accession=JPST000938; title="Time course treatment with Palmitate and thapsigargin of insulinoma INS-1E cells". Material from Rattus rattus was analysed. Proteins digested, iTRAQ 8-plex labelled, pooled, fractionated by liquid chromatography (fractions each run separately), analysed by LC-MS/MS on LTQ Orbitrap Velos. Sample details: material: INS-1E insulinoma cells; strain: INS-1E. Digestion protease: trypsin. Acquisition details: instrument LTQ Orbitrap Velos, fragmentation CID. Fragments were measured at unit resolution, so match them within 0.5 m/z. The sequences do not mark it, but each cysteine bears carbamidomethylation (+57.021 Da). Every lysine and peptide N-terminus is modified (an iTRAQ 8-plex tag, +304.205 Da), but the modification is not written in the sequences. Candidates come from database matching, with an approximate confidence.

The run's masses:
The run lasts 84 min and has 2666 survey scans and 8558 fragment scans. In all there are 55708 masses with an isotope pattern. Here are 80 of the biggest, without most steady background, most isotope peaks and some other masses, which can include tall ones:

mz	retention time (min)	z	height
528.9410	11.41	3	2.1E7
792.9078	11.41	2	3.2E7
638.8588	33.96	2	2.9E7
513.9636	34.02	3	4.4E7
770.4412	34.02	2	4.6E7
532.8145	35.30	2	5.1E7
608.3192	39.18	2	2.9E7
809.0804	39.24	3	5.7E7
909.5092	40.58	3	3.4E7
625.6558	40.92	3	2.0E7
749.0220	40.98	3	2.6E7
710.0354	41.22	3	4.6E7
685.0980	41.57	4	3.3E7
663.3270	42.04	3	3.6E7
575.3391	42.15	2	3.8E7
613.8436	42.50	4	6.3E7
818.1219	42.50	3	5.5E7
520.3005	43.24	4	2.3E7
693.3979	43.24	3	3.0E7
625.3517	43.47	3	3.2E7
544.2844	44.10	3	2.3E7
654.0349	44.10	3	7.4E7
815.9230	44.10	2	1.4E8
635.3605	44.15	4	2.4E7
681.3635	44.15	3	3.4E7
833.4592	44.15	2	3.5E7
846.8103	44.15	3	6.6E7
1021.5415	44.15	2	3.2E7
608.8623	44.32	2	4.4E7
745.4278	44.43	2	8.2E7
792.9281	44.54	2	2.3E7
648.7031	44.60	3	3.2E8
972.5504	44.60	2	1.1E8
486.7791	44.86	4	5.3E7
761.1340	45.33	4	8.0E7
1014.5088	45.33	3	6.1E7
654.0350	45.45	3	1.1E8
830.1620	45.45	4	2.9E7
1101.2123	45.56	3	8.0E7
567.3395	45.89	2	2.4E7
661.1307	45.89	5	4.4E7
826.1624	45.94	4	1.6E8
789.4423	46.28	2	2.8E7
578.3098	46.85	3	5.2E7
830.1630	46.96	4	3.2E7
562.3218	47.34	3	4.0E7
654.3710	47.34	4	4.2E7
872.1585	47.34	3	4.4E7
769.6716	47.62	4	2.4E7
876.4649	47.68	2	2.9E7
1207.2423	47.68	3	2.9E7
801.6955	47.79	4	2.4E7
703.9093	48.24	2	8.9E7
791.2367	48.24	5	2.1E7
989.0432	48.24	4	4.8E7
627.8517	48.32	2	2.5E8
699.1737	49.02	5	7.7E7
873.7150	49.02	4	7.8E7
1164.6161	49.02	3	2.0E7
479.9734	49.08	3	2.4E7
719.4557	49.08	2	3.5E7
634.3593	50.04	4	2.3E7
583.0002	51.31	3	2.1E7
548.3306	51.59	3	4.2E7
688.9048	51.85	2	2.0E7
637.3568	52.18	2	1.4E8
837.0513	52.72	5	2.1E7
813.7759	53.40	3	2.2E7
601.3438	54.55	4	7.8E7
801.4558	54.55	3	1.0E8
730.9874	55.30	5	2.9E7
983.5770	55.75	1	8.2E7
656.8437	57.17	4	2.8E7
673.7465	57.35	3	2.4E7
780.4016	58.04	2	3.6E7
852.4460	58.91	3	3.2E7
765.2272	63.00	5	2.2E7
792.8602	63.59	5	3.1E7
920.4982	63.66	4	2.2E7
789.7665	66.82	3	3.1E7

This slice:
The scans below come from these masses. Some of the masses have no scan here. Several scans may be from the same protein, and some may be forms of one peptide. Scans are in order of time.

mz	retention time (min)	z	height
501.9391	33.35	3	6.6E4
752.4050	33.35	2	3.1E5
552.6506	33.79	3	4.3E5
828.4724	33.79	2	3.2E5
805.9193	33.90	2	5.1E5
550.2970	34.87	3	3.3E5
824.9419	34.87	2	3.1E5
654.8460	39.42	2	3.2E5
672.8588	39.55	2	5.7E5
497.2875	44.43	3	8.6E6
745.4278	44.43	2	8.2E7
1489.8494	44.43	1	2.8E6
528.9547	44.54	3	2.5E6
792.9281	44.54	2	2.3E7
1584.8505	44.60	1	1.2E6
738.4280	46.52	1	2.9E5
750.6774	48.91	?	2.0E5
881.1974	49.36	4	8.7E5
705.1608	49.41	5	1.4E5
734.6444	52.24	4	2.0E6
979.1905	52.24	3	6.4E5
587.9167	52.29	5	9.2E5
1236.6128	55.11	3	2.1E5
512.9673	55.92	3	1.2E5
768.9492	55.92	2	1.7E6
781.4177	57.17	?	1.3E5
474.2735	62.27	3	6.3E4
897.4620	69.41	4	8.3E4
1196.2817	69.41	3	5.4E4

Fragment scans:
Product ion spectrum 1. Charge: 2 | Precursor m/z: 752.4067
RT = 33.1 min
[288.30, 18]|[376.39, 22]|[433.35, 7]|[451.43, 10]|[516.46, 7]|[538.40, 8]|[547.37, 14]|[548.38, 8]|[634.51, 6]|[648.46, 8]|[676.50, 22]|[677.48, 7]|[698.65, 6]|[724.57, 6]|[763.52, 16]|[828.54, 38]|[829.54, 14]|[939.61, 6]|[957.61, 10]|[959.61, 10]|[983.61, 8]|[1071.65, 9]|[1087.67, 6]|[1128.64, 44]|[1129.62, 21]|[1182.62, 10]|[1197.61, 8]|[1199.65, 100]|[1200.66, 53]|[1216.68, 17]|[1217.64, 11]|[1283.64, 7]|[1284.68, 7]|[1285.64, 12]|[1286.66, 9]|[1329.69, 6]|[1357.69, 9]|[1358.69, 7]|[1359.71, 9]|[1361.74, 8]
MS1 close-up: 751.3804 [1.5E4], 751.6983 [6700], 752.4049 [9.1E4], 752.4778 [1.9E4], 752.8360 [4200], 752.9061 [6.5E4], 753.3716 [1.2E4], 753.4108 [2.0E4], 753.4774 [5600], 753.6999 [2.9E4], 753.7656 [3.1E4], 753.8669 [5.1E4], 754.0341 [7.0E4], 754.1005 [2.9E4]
Top candidate: AGNESPVQELR
Estimated probability: 99%
Source protein: WD repeat-containing protein 44 (Wdr44, Q9R037, Rattus norvegicus)
Peak annotations:
[288.30, 18] y2|[376.39, 22] b1|[433.35, 7] b2|[451.43, 10] ?|[516.46, 7] ?|[538.40, 8] ?|[547.37, 14] b3|[548.38, 8] ?|[634.51, 6] ?|[648.46, 8] a4|[676.50, 22] b4|[677.48, 7] b4 isotope|[698.65, 6] ?|[724.57, 6] y6-NH3|[763.52, 16] b5|[828.54, 38] y7|[829.54, 14] y7 isotope|[939.61, 6] y8-H2O|[957.61, 10] y8|[959.61, 10] b7|[983.61, 8] ?|[1071.65, 9] y9|[1087.67, 6] b8|[1128.64, 44] y10|[1129.62, 21] y10 isotope|[1182.62, 10] ?|[1197.61, 8] ?|[1199.65, 100] b9-NH3|[1200.66, 53] b9-NH3 isotope|[1216.68, 17] b9|[1217.64, 11] b9 isotope|[1283.64, 7] ?|[1284.68, 7] ?|[1285.64, 12] ?|[1286.66, 9] ?|[1329.69, 6] b10|[1357.69, 9] ?|[1358.69, 7] ?|[1359.71, 9] ?|[1361.74, 8] ?

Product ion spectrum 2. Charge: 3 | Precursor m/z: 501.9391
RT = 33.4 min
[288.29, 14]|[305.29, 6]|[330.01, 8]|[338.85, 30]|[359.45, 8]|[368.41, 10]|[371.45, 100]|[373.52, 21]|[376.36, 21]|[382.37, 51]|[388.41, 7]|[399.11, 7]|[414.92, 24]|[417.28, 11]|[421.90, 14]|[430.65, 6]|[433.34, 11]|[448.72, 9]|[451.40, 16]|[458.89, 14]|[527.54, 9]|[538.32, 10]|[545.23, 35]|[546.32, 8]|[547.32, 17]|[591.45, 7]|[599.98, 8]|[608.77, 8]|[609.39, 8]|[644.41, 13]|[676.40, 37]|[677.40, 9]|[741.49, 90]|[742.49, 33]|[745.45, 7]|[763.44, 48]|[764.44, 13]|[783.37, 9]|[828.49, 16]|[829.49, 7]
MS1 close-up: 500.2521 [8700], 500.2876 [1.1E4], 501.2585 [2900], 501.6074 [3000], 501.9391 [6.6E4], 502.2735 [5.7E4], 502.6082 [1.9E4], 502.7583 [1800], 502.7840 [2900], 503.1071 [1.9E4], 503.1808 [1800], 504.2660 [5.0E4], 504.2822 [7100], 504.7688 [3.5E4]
Same neutral mass as scan 1, in a different charge state and at about the same time. The peaks in common include that scan's b1, b2, b3, b4, b5, y2 and y7.
Top candidate: AGNESPVQELR
Estimated probability: 99%
Source protein: WD repeat-containing protein 44 (Wdr44, Q9R037, Rattus norvegicus)
Peak annotations:
[288.29, 14] y2|[305.29, 6] ?|[330.01, 8] ?|[338.85, 30] b4++|[359.45, 8] ?|[368.41, 10] ?|[371.45, 100] y6++|[373.52, 21] ?|[376.36, 21] b1|[382.37, 51] b5++|[388.41, 7] ?|[399.11, 7] ?|[414.92, 24] y7++|[417.28, 11] y3|[421.90, 14] b6-H2O++|[430.65, 6] b6++|[433.34, 11] b2|[448.72, 9] ?|[451.40, 16] ?|[458.89, 14] ?|[527.54, 9] ?|[538.32, 10] ?|[545.23, 35] y4|[546.32, 8] y4 isotope|[547.32, 17] b3|[591.45, 7] ?|[599.98, 8] b9-H2O++|[608.77, 8] b9++|[609.39, 8] ?|[644.41, 13] y5|[676.40, 37] b4|[677.40, 9] b4 isotope|[741.49, 90] y6|[742.49, 33] y6 isotope|[745.45, 7] b5-H2O|[763.44, 48] b5|[764.44, 13] b5 isotope|[783.37, 9] ?|[828.49, 16] y7|[829.49, 7] y7 isotope

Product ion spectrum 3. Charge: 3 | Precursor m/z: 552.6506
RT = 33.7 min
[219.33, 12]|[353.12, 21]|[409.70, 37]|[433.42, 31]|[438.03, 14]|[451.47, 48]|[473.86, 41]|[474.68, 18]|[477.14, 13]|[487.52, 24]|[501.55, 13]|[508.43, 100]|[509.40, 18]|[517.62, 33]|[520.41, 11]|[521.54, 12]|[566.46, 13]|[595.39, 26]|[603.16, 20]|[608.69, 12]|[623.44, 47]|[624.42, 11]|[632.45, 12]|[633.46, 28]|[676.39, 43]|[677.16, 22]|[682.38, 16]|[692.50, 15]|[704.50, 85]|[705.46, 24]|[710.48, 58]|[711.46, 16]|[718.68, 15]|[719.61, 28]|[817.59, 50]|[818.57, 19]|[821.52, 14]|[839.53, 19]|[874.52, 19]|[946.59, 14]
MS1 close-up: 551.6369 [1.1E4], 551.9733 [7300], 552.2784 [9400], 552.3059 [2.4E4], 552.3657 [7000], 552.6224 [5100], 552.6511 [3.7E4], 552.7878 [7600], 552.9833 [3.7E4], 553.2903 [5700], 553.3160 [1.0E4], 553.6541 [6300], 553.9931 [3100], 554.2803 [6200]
Top candidate: QSLAIESDGK
Estimated probability: 99%
Source protein: Phosphatidylcholine transfer protein (Pctp, P53809, Rattus norvegicus)
Peak annotations:
[219.33, 12] ?|[353.12, 21] ?|[409.70, 37] b5++|[433.42, 31] b1 or y1-H2O|[438.03, 14] ?|[451.47, 48] y1|[473.86, 41] b6++|[474.68, 18] ?|[477.14, 13] y6++|[487.52, 24] ?|[501.55, 13] ?|[508.43, 100] y2|[509.40, 18] y2 isotope|[517.62, 33] b7++|[520.41, 11] b2|[521.54, 12] ?|[566.46, 13] ?|[595.39, 26] ?|[603.16, 20] ?|[608.69, 12] ?|[623.44, 47] y3|[624.42, 11] y3 isotope|[632.45, 12] ?|[633.46, 28] b3|[676.39, 43] ?|[677.16, 22] ?|[682.38, 16] ?|[692.50, 15] y4-H2O|[704.50, 85] b4|[705.46, 24] b4 isotope|[710.48, 58] y4|[711.46, 16] y4 isotope|[718.68, 15] ?|[719.61, 28] ?|[817.59, 50] b5|[818.57, 19] b5 isotope|[821.52, 14] y5-H2O|[839.53, 19] y5|[874.52, 19] ?|[946.59, 14] b6

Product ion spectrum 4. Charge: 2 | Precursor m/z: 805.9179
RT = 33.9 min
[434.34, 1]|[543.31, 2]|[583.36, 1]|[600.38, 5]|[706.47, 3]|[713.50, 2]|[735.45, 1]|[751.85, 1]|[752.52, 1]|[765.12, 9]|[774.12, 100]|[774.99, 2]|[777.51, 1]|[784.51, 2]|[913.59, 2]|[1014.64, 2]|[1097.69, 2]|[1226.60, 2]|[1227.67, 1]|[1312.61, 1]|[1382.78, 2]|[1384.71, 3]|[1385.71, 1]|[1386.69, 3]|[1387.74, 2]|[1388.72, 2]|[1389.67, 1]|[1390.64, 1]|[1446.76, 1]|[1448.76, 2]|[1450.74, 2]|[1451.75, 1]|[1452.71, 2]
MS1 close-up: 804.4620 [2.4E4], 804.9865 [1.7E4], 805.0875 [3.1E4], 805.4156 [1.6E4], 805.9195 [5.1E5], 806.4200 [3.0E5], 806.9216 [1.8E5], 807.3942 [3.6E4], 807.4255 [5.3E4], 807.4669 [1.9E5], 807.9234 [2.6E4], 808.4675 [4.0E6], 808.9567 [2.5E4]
Top candidate: EM[Dioxidation]TEALGPGTIR
Estimated probability: 40%
Source protein: Major vault protein (Mvp, Q62667, Rattus norvegicus), if the peptide is right
Peak annotations:
[434.34, 1] ?|[543.31, 2] ?|[583.36, 1] ?|[600.38, 5] y6|[706.47, 3] ?|[713.50, 2] y7|[735.45, 1] ?|[751.85, 1] ?|[752.52, 1] ?|[765.12, 9] ?|[774.12, 100] ?|[774.99, 2] ?|[777.51, 1] ?|[784.51, 2] ?|[913.59, 2] ?|[1014.64, 2] ?|[1097.69, 2] ?|[1226.60, 2] ?|[1227.67, 1] ?|[1312.61, 1] ?|[1382.78, 2] ?|[1384.71, 3] ?|[1385.71, 1] ?|[1386.69, 3] ?|[1387.74, 2] ?|[1388.72, 2] ?|[1389.67, 1] ?|[1390.64, 1] ?|[1446.76, 1] ?|[1448.76, 2] ?|[1450.74, 2] ?|[1451.75, 1] ?|[1452.71, 2] ?

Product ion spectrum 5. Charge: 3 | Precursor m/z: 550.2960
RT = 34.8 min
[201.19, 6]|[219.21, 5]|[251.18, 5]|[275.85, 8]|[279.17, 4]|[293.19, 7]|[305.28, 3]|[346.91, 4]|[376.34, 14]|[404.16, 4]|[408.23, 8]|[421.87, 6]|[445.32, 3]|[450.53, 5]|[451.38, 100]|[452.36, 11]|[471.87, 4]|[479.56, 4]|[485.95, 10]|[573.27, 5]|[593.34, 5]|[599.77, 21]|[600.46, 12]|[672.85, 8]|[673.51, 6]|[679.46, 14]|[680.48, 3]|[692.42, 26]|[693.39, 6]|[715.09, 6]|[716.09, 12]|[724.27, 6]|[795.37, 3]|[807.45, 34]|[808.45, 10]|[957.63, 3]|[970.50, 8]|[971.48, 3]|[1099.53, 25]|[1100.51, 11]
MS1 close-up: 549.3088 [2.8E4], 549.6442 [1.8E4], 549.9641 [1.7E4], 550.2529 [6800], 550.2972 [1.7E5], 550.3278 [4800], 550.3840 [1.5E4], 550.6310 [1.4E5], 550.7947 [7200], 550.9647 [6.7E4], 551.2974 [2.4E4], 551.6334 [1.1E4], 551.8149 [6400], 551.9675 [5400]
Top candidate: ACGVDYEVK
Estimated probability: 99%
Source protein: Beta-arrestin-1 (Arrb1, P29066, Rattus norvegicus)
Peak annotations:
[201.19, 6] ?|[219.21, 5] ?|[251.18, 5] ?|[275.85, 8] y2++|[279.17, 4] ?|[293.19, 7] ?|[305.28, 3] ?|[346.91, 4] b4++|[376.34, 14] b1|[404.16, 4] b5++|[408.23, 8] ?|[421.87, 6] y4++|[445.32, 3] ?|[450.53, 5] ?|[451.38, 100] y1|[452.36, 11] y1 isotope|[471.87, 4] ?|[479.56, 4] y5++|[485.95, 10] b6++|[573.27, 5] ?|[593.34, 5] b3|[599.77, 21] b8++|[600.46, 12] ?|[672.85, 8] ?|[673.51, 6] ?|[679.46, 14] y3|[680.48, 3] y3 isotope|[692.42, 26] b4|[693.39, 6] b4 isotope|[715.09, 6] ?|[716.09, 12] ?|[724.27, 6] ?|[795.37, 3] ?|[807.45, 34] b5|[808.45, 10] b5 isotope|[957.63, 3] y5|[970.50, 8] b6|[971.48, 3] b6 isotope|[1099.53, 25] b7|[1100.51, 11] b7 isotope

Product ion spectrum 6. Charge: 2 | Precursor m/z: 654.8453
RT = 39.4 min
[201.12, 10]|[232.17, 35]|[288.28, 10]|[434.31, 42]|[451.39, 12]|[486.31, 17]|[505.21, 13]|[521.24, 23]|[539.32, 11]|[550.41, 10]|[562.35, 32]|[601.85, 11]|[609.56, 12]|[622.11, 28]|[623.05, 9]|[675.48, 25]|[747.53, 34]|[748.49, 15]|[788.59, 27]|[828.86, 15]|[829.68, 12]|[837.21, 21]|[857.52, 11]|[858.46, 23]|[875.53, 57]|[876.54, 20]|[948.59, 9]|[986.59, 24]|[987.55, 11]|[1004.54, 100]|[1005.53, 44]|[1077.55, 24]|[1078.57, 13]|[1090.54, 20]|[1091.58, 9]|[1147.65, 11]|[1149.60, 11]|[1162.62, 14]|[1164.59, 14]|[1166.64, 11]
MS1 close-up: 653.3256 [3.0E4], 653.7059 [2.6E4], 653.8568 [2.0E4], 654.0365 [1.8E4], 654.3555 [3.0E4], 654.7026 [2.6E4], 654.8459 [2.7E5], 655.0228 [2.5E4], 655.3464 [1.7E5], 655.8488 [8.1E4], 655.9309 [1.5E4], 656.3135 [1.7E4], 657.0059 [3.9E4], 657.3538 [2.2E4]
Top candidate: EQLLCEGR
Estimated probability: 99%
Source protein: SIN3 transcription regulator family member B (Sin3b, A0ABK0LBX2, Rattus norvegicus)
Peak annotations:
[201.12, 10] ?|[232.17, 35] y2|[288.28, 10] ?|[434.31, 42] b1|[451.39, 12] ?|[486.31, 17] ?|[505.21, 13] ?|[521.24, 23] y4|[539.32, 11] ?|[550.41, 10] ?|[562.35, 32] b2|[601.85, 11] ?|[609.56, 12] ?|[622.11, 28] ?|[623.05, 9] ?|[675.48, 25] b3|[747.53, 34] y6|[748.49, 15] y6 isotope|[788.59, 27] b4|[828.86, 15] ?|[829.68, 12] ?|[837.21, 21] ?|[857.52, 11] y7-H2O|[858.46, 23] y7-NH3|[875.53, 57] y7|[876.54, 20] y7 isotope|[948.59, 9] b5|[986.59, 24] ?|[987.55, 11] ?|[1004.54, 100] ?|[1005.53, 44] ?|[1077.55, 24] b6|[1078.57, 13] b6 isotope|[1090.54, 20] ?|[1091.58, 9] ?|[1147.65, 11] ?|[1149.60, 11] ?|[1162.62, 14] ?|[1164.59, 14] ?|[1166.64, 11] ?

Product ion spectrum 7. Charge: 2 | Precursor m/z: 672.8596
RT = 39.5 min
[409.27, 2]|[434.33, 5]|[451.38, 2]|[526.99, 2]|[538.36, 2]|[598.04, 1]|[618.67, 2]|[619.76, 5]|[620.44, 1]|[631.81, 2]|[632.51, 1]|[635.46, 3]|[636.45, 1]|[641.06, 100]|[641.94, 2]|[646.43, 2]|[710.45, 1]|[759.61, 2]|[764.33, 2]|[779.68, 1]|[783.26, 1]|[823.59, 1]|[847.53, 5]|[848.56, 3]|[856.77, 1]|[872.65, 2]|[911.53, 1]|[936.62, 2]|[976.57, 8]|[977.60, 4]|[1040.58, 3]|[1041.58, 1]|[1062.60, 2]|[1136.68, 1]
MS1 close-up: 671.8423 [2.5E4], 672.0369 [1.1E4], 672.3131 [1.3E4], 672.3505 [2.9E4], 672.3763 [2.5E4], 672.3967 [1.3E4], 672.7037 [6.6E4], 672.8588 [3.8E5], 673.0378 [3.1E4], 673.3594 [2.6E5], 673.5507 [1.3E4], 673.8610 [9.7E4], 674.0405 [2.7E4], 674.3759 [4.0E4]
Top candidate: EM[Oxidation]ELIYAR
Estimated probability: 90%
Source protein: Major vault protein (Mvp, Q62667, Rattus norvegicus)
Peak annotations:
[409.27, 2] ?|[434.33, 5] b1|[451.38, 2] ?|[526.99, 2] ?|[538.36, 2] ?|[598.04, 1] ?|[618.67, 2] ?|[619.76, 5] ?|[620.44, 1] ?|[631.81, 2] ?|[632.51, 1] ?|[635.46, 3] y5|[636.45, 1] y5 isotope|[641.06, 100] ?|[641.94, 2] ?|[646.43, 2] ?|[710.45, 1] ?|[759.61, 2] ?|[764.33, 2] ?|[779.68, 1] ?|[783.26, 1] ?|[823.59, 1] ?|[847.53, 5] ?|[848.56, 3] ?|[856.77, 1] ?|[872.65, 2] ?|[911.53, 1] ?|[936.62, 2] ?|[976.57, 8] ?|[977.60, 4] ?|[1040.58, 3] ?|[1041.58, 1] ?|[1062.60, 2] ?|[1136.68, 1] ?

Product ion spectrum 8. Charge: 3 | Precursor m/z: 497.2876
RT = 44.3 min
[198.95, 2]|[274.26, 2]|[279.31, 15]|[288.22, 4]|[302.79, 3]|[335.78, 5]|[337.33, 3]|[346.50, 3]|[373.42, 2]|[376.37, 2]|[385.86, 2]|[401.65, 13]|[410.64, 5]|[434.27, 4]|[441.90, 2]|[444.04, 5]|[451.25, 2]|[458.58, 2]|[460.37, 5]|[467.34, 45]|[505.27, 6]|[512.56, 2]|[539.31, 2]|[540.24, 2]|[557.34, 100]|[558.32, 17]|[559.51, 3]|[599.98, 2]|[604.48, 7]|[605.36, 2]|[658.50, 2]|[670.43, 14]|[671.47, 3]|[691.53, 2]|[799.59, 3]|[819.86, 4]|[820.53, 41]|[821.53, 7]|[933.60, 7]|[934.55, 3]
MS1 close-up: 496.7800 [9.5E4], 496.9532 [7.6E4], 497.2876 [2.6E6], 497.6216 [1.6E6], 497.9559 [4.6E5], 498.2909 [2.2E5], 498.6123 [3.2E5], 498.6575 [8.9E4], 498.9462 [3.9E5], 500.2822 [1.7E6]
Top candidate: AEVSELPSVVR
Estimated probability: 99%
Source protein: Glycine--tRNA ligase (Gars1, Q5I0G4, Rattus norvegicus)
Peak annotations:
[198.95, 2] ?|[274.26, 2] y2|[279.31, 15] y5++|[288.22, 4] ?|[302.79, 3] ?|[335.78, 5] y6++|[337.33, 3] ?|[346.50, 3] ?|[373.42, 2] ?|[376.37, 2] b1|[385.86, 2] ?|[401.65, 13] b5-H2O++|[410.64, 5] ?|[434.27, 4] ?|[441.90, 2] ?|[444.04, 5] y8++|[451.25, 2] ?|[458.58, 2] ?|[460.37, 5] y4|[467.34, 45] b6++|[505.27, 6] b2|[512.56, 2] ?|[539.31, 2] ?|[540.24, 2] ?|[557.34, 100] y5|[558.32, 17] y5 isotope|[559.51, 3] ?|[599.98, 2] b9-H2O++|[604.48, 7] b3|[605.36, 2] b3 isotope|[658.50, 2] ?|[670.43, 14] y6|[671.47, 3] y6 isotope|[691.53, 2] ?|[799.59, 3] y7|[819.86, 4] ?|[820.53, 41] b5|[821.53, 7] b5 isotope|[933.60, 7] b6|[934.55, 3] b6 isotope

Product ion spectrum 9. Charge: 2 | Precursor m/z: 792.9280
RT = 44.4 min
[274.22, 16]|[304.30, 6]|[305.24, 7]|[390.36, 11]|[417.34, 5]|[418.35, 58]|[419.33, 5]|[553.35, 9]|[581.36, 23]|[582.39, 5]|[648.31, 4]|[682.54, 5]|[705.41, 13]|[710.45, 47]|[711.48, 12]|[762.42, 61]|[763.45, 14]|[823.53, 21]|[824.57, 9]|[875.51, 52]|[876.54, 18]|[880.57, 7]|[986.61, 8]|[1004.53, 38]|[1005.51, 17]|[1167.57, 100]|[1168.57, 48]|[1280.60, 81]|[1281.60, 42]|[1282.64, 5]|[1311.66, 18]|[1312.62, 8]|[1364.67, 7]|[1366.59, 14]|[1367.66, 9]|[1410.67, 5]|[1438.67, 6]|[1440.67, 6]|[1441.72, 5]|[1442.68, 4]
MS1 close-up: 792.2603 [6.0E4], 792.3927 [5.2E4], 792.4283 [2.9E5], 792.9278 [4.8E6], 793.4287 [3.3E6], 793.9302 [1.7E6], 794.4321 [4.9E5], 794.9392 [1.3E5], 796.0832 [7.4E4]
Top candidate: LYEIGGGTSEVR
Estimated probability: 99%
Source protein: Isovaleryl-CoA dehydrogenase, mitochondrial (Ivd, P12007, Rattus norvegicus)
Peak annotations:
[274.22, 16] y2|[304.30, 6] ?|[305.24, 7] ?|[390.36, 11] a1|[417.34, 5] ?|[418.35, 58] b1|[419.33, 5] b1 isotope|[553.35, 9] a2|[581.36, 23] b2|[582.39, 5] b2 isotope|[648.31, 4] y6|[682.54, 5] a3|[705.41, 13] y7|[710.45, 47] b3|[711.48, 12] b3 isotope|[762.42, 61] y8|[763.45, 14] y8 isotope|[823.53, 21] b4|[824.57, 9] b4 isotope|[875.51, 52] y9|[876.54, 18] y9 isotope|[880.57, 7] b5|[986.61, 8] y10-H2O|[1004.53, 38] y10|[1005.51, 17] y10 isotope|[1167.57, 100] y11|[1168.57, 48] y11 isotope|[1280.60, 81] ?|[1281.60, 42] ?|[1282.64, 5] ?|[1311.66, 18] b10|[1312.62, 8] b10 isotope|[1364.67, 7] ?|[1366.59, 14] ?|[1367.66, 9] ?|[1410.67, 5] b11|[1438.67, 6] ?|[1440.67, 6] ?|[1441.72, 5] ?|[1442.68, 4] ?

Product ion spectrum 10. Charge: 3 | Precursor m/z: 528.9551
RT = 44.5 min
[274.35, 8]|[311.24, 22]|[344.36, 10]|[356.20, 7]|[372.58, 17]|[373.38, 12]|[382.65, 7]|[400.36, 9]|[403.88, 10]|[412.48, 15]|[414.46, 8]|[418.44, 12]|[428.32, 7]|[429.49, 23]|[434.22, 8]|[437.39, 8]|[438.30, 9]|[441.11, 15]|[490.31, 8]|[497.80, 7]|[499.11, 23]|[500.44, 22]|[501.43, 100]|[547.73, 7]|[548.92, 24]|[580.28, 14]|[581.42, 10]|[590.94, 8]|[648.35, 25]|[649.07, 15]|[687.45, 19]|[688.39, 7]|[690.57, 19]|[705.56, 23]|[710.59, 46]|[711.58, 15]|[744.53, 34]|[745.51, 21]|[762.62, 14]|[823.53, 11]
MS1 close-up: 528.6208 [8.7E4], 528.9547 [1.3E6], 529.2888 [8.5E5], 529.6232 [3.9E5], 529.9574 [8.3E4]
The same neutral mass as scan 9, at another charge and at about the same time. Shared peaks include that scan's b1, b3, b4, y2, y6, y7 and y8.
Top candidate: LYEIGGGTSEVR
Estimated probability: 99%
Source protein: Isovaleryl-CoA dehydrogenase, mitochondrial (Ivd, P12007, Rattus norvegicus)
Peak annotations:
[274.35, 8] y2|[311.24, 22] ?|[344.36, 10] ?|[356.20, 7] ?|[372.58, 17] ?|[373.38, 12] ?|[382.65, 7] ?|[400.36, 9] ?|[403.88, 10] ?|[412.48, 15] ?|[414.46, 8] ?|[418.44, 12] b1|[428.32, 7] ?|[429.49, 23] ?|[434.22, 8] ?|[437.39, 8] ?|[438.30, 9] y9++|[441.11, 15] ?|[490.31, 8] y4|[497.80, 7] b7++|[499.11, 23] ?|[500.44, 22] ?|[501.43, 100] ?|[547.73, 7] ?|[548.92, 24] ?|[580.28, 14] ?|[581.42, 10] ?|[590.94, 8] ?|[648.35, 25] y6|[649.07, 15] ?|[687.45, 19] ?|[688.39, 7] ?|[690.57, 19] ?|[705.56, 23] y7|[710.59, 46] b3|[711.58, 15] b3 isotope|[744.53, 34] ?|[745.51, 21] ?|[762.62, 14] y8|[823.53, 11] b4

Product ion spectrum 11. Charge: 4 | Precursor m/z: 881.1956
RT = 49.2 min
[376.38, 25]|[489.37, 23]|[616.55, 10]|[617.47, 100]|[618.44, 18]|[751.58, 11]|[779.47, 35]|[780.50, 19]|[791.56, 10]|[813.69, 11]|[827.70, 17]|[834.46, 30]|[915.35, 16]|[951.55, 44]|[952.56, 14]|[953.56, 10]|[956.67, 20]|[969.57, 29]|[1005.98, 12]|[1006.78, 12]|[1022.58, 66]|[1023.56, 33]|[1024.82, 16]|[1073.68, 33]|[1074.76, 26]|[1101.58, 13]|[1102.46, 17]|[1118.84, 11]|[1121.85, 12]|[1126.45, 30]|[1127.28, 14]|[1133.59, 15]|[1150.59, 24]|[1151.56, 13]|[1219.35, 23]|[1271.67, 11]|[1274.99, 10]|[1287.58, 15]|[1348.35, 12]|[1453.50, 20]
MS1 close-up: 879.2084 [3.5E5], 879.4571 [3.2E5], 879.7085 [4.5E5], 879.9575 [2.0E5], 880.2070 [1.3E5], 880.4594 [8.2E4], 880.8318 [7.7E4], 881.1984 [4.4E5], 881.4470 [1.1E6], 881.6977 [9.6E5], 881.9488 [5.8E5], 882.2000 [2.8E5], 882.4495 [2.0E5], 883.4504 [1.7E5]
Top candidate: ALQPLEEGESEEKVSHQAGDCW[Dioxidation]LIR
Estimated probability: 85%
Source protein: Major vault protein (Mvp, Q62667, Rattus norvegicus)
Peak annotations:
[376.38, 25] b1|[489.37, 23] b2|[616.55, 10] ?|[617.47, 100] b3|[618.44, 18] b3 isotope|[751.58, 11] ?|[779.47, 35] y5|[780.50, 19] y5 isotope|[791.56, 10] b16+++|[813.69, 11] ?|[827.70, 17] b5|[834.46, 30] b17+++|[915.35, 16] b20+++|[951.55, 44] y7|[952.56, 14] y7 isotope|[953.56, 10] ?|[956.67, 20] b6|[969.57, 29] y22+++|[1005.98, 12] ?|[1006.78, 12] ?|[1022.58, 66] y8|[1023.56, 33] y8 isotope|[1024.82, 16] ?|[1073.68, 33] y15-H2O++|[1074.76, 26] ?|[1101.58, 13] ?|[1102.46, 17] ?|[1118.84, 11] ?|[1121.85, 12] ?|[1126.45, 30] y16++|[1127.28, 14] ?|[1133.59, 15] y9-NH3|[1150.59, 24] y9|[1151.56, 13] y9 isotope|[1219.35, 23] y18++|[1271.67, 11] b9|[1274.99, 10] ?|[1287.58, 15] y10|[1348.35, 12] y20++|[1453.50, 20] y22++

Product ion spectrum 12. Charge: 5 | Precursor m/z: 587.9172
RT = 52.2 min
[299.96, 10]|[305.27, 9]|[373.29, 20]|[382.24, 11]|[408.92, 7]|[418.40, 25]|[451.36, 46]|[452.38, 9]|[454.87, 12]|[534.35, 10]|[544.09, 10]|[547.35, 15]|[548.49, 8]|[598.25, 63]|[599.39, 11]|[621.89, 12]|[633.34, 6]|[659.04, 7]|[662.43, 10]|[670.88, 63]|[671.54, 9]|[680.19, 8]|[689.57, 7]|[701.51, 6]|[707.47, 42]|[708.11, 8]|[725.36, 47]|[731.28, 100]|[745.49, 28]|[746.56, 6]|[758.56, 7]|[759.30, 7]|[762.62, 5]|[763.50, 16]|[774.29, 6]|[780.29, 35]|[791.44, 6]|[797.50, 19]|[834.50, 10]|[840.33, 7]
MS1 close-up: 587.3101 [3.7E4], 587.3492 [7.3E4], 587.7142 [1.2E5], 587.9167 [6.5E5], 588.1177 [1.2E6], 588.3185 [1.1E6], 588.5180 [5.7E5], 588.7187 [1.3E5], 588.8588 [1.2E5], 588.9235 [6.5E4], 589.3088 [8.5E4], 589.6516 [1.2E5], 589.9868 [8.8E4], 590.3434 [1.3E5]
Top candidate: LEDTYFDRDVEKAFM[Oxidation]K
Estimated probability: 99%
Source protein: Hydroxymethylglutaryl-CoA synthase, cytoplasmic (Hmgcs1, P17425, Rattus norvegicus)
Peak annotations:
[299.96, 10] y2++|[305.27, 9] ?|[373.29, 20] y3++|[382.24, 11] b4++|[408.92, 7] y4++|[418.40, 25] b1|[451.36, 46] y1|[452.38, 9] y1 isotope|[454.87, 12] ?|[534.35, 10] ?|[544.09, 10] ?|[547.35, 15] b2|[548.49, 8] ?|[598.25, 63] y2|[599.39, 11] y2 isotope|[621.89, 12] y10+++|[633.34, 6] ?|[659.04, 7] ?|[662.43, 10] b3|[670.88, 63] y11+++|[671.54, 9] ?|[680.19, 8] ?|[689.57, 7] y6++|[701.51, 6] ?|[707.47, 42] b12+++|[708.11, 8] ?|[725.36, 47] y12+++|[731.28, 100] b13+++|[745.49, 28] y3|[746.56, 6] y3 isotope|[758.56, 7] ?|[759.30, 7] ?|[762.62, 5] ?|[763.50, 16] b4|[774.29, 6] ?|[780.29, 35] b10++ or b14+++|[791.44, 6] ?|[797.50, 19] y14+++|[834.50, 10] ?|[840.33, 7] ?

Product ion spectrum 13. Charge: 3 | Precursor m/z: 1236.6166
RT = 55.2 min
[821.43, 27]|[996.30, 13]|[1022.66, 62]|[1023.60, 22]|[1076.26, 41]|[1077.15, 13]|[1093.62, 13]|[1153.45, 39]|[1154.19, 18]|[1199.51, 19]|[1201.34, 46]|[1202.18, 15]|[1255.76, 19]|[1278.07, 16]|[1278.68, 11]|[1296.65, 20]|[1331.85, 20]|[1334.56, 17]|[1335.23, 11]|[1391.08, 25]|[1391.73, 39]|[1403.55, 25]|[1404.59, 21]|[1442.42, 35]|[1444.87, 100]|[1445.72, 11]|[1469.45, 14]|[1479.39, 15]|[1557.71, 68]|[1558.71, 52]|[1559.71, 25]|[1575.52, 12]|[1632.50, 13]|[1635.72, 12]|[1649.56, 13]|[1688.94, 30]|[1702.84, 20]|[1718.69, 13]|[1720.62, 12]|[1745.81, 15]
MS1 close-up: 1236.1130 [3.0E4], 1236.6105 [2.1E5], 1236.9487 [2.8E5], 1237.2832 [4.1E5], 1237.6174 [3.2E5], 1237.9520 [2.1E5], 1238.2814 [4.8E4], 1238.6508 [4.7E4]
Top candidate: CANCP[Oxidation]YLGM[Oxidation]PAFKPGEQVLLSSSNLQDA
Estimated probability: 25%
Other candidates: CANCPYLGM[Oxidation]PAFKP[Oxidation]GEQVLLSSSNLQDA (5%)
Source protein: Anamorsin (Ciapin1, Q5XID1, Rattus norvegicus), if the peptide is right
Peak annotations, taking the likeliest candidate:
[821.43, 27] y8|[996.30, 13] ?|[1022.66, 62] ?|[1023.60, 22] ?|[1076.26, 41] b13++|[1077.15, 13] ?|[1093.62, 13] ?|[1153.45, 39] y19++ or b15++|[1154.19, 18] ?|[1199.51, 19] b7|[1201.34, 46] ?|[1202.18, 15] ?|[1255.76, 19] ?|[1278.07, 16] ?|[1278.68, 11] ?|[1296.65, 20] ?|[1331.85, 20] ?|[1334.56, 17] ?|[1335.23, 11] ?|[1391.08, 25] ?|[1391.73, 39] ?|[1403.55, 25] b9|[1404.59, 21] b9 isotope|[1442.42, 35] ?|[1444.87, 100] ?|[1445.72, 11] ?|[1469.45, 14] ?|[1479.39, 15] ?|[1557.71, 68] y15|[1558.71, 52] y15 isotope|[1559.71, 25] ?|[1575.52, 12] ?|[1632.50, 13] ?|[1635.72, 12] ?|[1649.56, 13] ?|[1688.94, 30] ?|[1702.84, 20] ?|[1718.69, 13] b12|[1720.62, 12] ?|[1745.81, 15] ?

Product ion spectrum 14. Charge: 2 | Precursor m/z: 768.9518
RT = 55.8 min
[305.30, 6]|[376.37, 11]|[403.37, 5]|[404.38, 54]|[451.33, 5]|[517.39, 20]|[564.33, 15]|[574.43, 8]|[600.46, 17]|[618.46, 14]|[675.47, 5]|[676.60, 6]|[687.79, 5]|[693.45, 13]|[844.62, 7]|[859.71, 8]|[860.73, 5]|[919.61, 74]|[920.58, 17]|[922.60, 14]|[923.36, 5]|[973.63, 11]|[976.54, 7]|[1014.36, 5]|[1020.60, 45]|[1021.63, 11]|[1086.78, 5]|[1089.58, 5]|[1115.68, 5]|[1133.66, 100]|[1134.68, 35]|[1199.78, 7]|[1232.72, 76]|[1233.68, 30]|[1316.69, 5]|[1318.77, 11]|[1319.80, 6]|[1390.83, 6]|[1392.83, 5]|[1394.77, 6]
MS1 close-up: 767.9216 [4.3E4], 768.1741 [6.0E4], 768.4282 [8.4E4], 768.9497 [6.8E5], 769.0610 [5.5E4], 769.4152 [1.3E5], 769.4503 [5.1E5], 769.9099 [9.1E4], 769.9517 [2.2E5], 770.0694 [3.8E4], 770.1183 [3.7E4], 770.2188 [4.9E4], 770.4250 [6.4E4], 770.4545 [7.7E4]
Top candidate: VLTPEELLYR
Estimated probability: 99%
Source protein: Small G protein signaling modulator 3 (Sgsm3, Q6P6R7, Rattus norvegicus)
Peak annotations:
[305.30, 6] ?|[376.37, 11] a1|[403.37, 5] ?|[404.38, 54] b1|[451.33, 5] y3|[517.39, 20] b2|[564.33, 15] y4|[574.43, 8] ?|[600.46, 17] b3-H2O|[618.46, 14] b3|[675.47, 5] y5-H2O|[676.60, 6] ?|[687.79, 5] ?|[693.45, 13] y5|[844.62, 7] b5|[859.71, 8] ?|[860.73, 5] ?|[919.61, 74] y7|[920.58, 17] y7 isotope|[922.60, 14] ?|[923.36, 5] ?|[973.63, 11] b6|[976.54, 7] ?|[1014.36, 5] ?|[1020.60, 45] y8|[1021.63, 11] y8 isotope|[1086.78, 5] b7|[1089.58, 5] ?|[1115.68, 5] y9-H2O|[1133.66, 100] y9|[1134.68, 35] y9 isotope|[1199.78, 7] b8|[1232.72, 76] ?|[1233.68, 30] ?|[1316.69, 5] ?|[1318.77, 11] ?|[1319.80, 6] ?|[1390.83, 6] ?|[1392.83, 5] ?|[1394.77, 6] ?

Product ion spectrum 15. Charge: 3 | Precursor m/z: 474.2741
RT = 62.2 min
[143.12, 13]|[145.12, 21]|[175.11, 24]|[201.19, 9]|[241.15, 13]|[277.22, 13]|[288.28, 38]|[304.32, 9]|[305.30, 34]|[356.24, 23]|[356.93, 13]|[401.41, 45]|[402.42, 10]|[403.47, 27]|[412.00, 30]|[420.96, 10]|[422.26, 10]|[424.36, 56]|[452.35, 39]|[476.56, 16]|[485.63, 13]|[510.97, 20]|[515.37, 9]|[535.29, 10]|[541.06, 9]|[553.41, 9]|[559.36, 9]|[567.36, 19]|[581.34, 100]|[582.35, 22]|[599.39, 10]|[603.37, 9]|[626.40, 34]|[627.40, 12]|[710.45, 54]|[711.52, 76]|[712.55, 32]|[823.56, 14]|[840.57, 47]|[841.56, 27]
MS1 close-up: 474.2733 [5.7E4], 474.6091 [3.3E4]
Top candidate: FEELT[Dehydrated]NLIR
Estimated probability: 90%
Source protein: Eukaryotic translation initiation factor 3 subunit C (Eif3c, B5DFC8, Rattus norvegicus)
Peak annotations:
[143.12, 13] ?|[145.12, 21] ?|[175.11, 24] y1|[201.19, 9] y3++|[241.15, 13] ?|[277.22, 13] ?|[288.28, 38] y2|[304.32, 9] ?|[305.30, 34] ?|[356.24, 23] ?|[356.93, 13] ?|[401.41, 45] y3|[402.42, 10] y3 isotope|[403.47, 27] b4-H2O++|[412.00, 30] ?|[420.96, 10] y7++|[422.26, 10] ?|[424.36, 56] a1|[452.35, 39] b1|[476.56, 16] ?|[485.63, 13] y8++|[510.97, 20] b6++|[515.37, 9] y4|[535.29, 10] ?|[541.06, 9] ?|[553.41, 9] a2|[559.36, 9] ?|[567.36, 19] b7++|[581.34, 100] b2|[582.35, 22] b2 isotope|[599.39, 10] ?|[603.37, 9] ?|[626.40, 34] ?|[627.40, 12] ?|[710.45, 54] b3|[711.52, 76] y6|[712.55, 32] y6 isotope|[823.56, 14] b4|[840.57, 47] y7|[841.56, 27] y7 isotope

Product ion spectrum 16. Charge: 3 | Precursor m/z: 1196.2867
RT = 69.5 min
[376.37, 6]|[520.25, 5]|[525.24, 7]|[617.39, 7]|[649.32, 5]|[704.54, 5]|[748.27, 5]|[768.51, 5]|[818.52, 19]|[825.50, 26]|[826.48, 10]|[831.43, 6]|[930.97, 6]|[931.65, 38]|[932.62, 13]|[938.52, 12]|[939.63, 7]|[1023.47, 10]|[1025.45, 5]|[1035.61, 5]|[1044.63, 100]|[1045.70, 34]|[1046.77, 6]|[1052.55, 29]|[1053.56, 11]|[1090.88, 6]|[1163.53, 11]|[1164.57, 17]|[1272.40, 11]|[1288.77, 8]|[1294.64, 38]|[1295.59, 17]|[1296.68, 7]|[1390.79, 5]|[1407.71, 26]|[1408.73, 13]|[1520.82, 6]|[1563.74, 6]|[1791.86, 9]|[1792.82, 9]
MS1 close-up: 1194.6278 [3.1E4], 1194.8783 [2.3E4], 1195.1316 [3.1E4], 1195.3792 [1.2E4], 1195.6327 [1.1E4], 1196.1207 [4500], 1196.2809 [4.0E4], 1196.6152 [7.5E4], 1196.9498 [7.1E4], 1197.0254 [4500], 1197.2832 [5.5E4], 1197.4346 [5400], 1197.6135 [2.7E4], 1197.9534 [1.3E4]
Top candidate: ALQSNILPFCDEVM[Oxidation]QLLLENLGNENVHR
Estimated probability: 90%
Source protein: Importin subunit beta-1 (Kpnb1, P52296, Rattus norvegicus)
Peak annotations:
[376.37, 6] b1|[520.25, 5] ?|[525.24, 7] y4|[617.39, 7] b3|[649.32, 5] ?|[704.54, 5] ?|[748.27, 5] ?|[768.51, 5] y6|[818.52, 19] b5|[825.50, 26] y7|[826.48, 10] y7 isotope|[831.43, 6] ?|[930.97, 6] ?|[931.65, 38] b6|[932.62, 13] b6 isotope|[938.52, 12] y8|[939.63, 7] y8 isotope|[1023.47, 10] ?|[1025.45, 5] ?|[1035.61, 5] y9-NH3|[1044.63, 100] b7|[1045.70, 34] b7 isotope|[1046.77, 6] ?|[1052.55, 29] y9|[1053.56, 11] y9 isotope|[1090.88, 6] b16++|[1163.53, 11] y10-H2O|[1164.57, 17] y10-NH3|[1272.40, 11] y21++|[1288.77, 8] b9|[1294.64, 38] y11|[1295.59, 17] y11 isotope|[1296.68, 7] ?|[1390.79, 5] y12-NH3|[1407.71, 26] y12|[1408.73, 13] y12 isotope|[1520.82, 6] y13|[1563.74, 6] b11|[1791.86, 9] b13|[1792.82, 9] b13 isotope

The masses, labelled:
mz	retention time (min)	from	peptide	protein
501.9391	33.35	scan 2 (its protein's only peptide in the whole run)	AGNESPVQELR	Wdr44 (rests on one peptide)
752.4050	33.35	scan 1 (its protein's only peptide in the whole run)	AGNESPVQELR	Wdr44 (rests on one peptide)
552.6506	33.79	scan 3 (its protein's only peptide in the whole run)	QSLAIESDGK	Pctp (rests on one peptide)
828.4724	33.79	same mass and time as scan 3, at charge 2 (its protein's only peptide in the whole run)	QSLAIESDGK	Pctp (rests on one peptide)
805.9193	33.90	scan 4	EM[Dioxidation]TEALGPGTIR (only a guess)	Mvp, if the peptide is right
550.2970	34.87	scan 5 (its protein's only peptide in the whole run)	ACGVDYEVK	Arrb1 (rests on one peptide)
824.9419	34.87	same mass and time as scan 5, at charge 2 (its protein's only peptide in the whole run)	ACGVDYEVK	Arrb1 (rests on one peptide)
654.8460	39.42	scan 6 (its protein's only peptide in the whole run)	EQLLCEGR	Sin3b (rests on one peptide)
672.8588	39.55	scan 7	EM[Oxidation]ELIYAR	Mvp
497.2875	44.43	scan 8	AEVSELPSVVR	Gars1
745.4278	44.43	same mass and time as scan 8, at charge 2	AEVSELPSVVR	Gars1
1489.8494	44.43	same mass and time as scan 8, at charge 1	AEVSELPSVVR	Gars1
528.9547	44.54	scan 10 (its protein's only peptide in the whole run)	LYEIGGGTSEVR	Ivd (rests on one peptide)
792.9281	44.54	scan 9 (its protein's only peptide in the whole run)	LYEIGGGTSEVR	Ivd (rests on one peptide)
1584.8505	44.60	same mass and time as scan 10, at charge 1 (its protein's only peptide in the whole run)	LYEIGGGTSEVR	Ivd (rests on one peptide)
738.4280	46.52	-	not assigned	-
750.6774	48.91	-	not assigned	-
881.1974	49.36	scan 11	ALQPLEEGESEEKVSHQAGDCW[Dioxidation]LIR	Mvp
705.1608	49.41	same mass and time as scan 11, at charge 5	ALQPLEEGESEEKVSHQAGDCW[Dioxidation]LIR	Mvp
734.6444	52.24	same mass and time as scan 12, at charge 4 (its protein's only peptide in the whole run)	LEDTYFDRDVEKAFM[Oxidation]K	Hmgcs1 (rests on one peptide)
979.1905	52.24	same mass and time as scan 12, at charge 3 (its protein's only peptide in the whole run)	LEDTYFDRDVEKAFM[Oxidation]K	Hmgcs1 (rests on one peptide)
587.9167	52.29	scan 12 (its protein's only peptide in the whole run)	LEDTYFDRDVEKAFM[Oxidation]K	Hmgcs1 (rests on one peptide)
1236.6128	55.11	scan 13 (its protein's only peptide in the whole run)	CANCP[Oxidation]YLGM[Oxidation]PAFKPGEQVLLSSSNLQDA (only a guess)	Ciapin1, if the peptide is right (rests on one peptide)
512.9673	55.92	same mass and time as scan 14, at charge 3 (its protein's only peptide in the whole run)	VLTPEELLYR	Sgsm3 (rests on one peptide)
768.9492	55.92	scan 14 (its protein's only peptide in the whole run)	VLTPEELLYR	Sgsm3 (rests on one peptide)
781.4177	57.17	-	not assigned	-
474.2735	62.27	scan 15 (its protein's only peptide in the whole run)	FEELT[Dehydrated]NLIR	Eif3c (rests on one peptide)
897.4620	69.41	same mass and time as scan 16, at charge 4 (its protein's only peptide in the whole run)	ALQSNILPFCDEVM[Oxidation]QLLLENLGNENVHR	Kpnb1 (rests on one peptide)
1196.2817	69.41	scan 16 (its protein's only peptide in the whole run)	ALQSNILPFCDEVM[Oxidation]QLLLENLGNENVHR	Kpnb1 (rests on one peptide)

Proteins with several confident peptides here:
- Scans 7 and 11: 2 peptides of Major vault protein (Mvp, Q62667, Rattus norvegicus). These scans cover residues 336-360 and 767-774 of its 861 residues. Scan 4 may belong here too.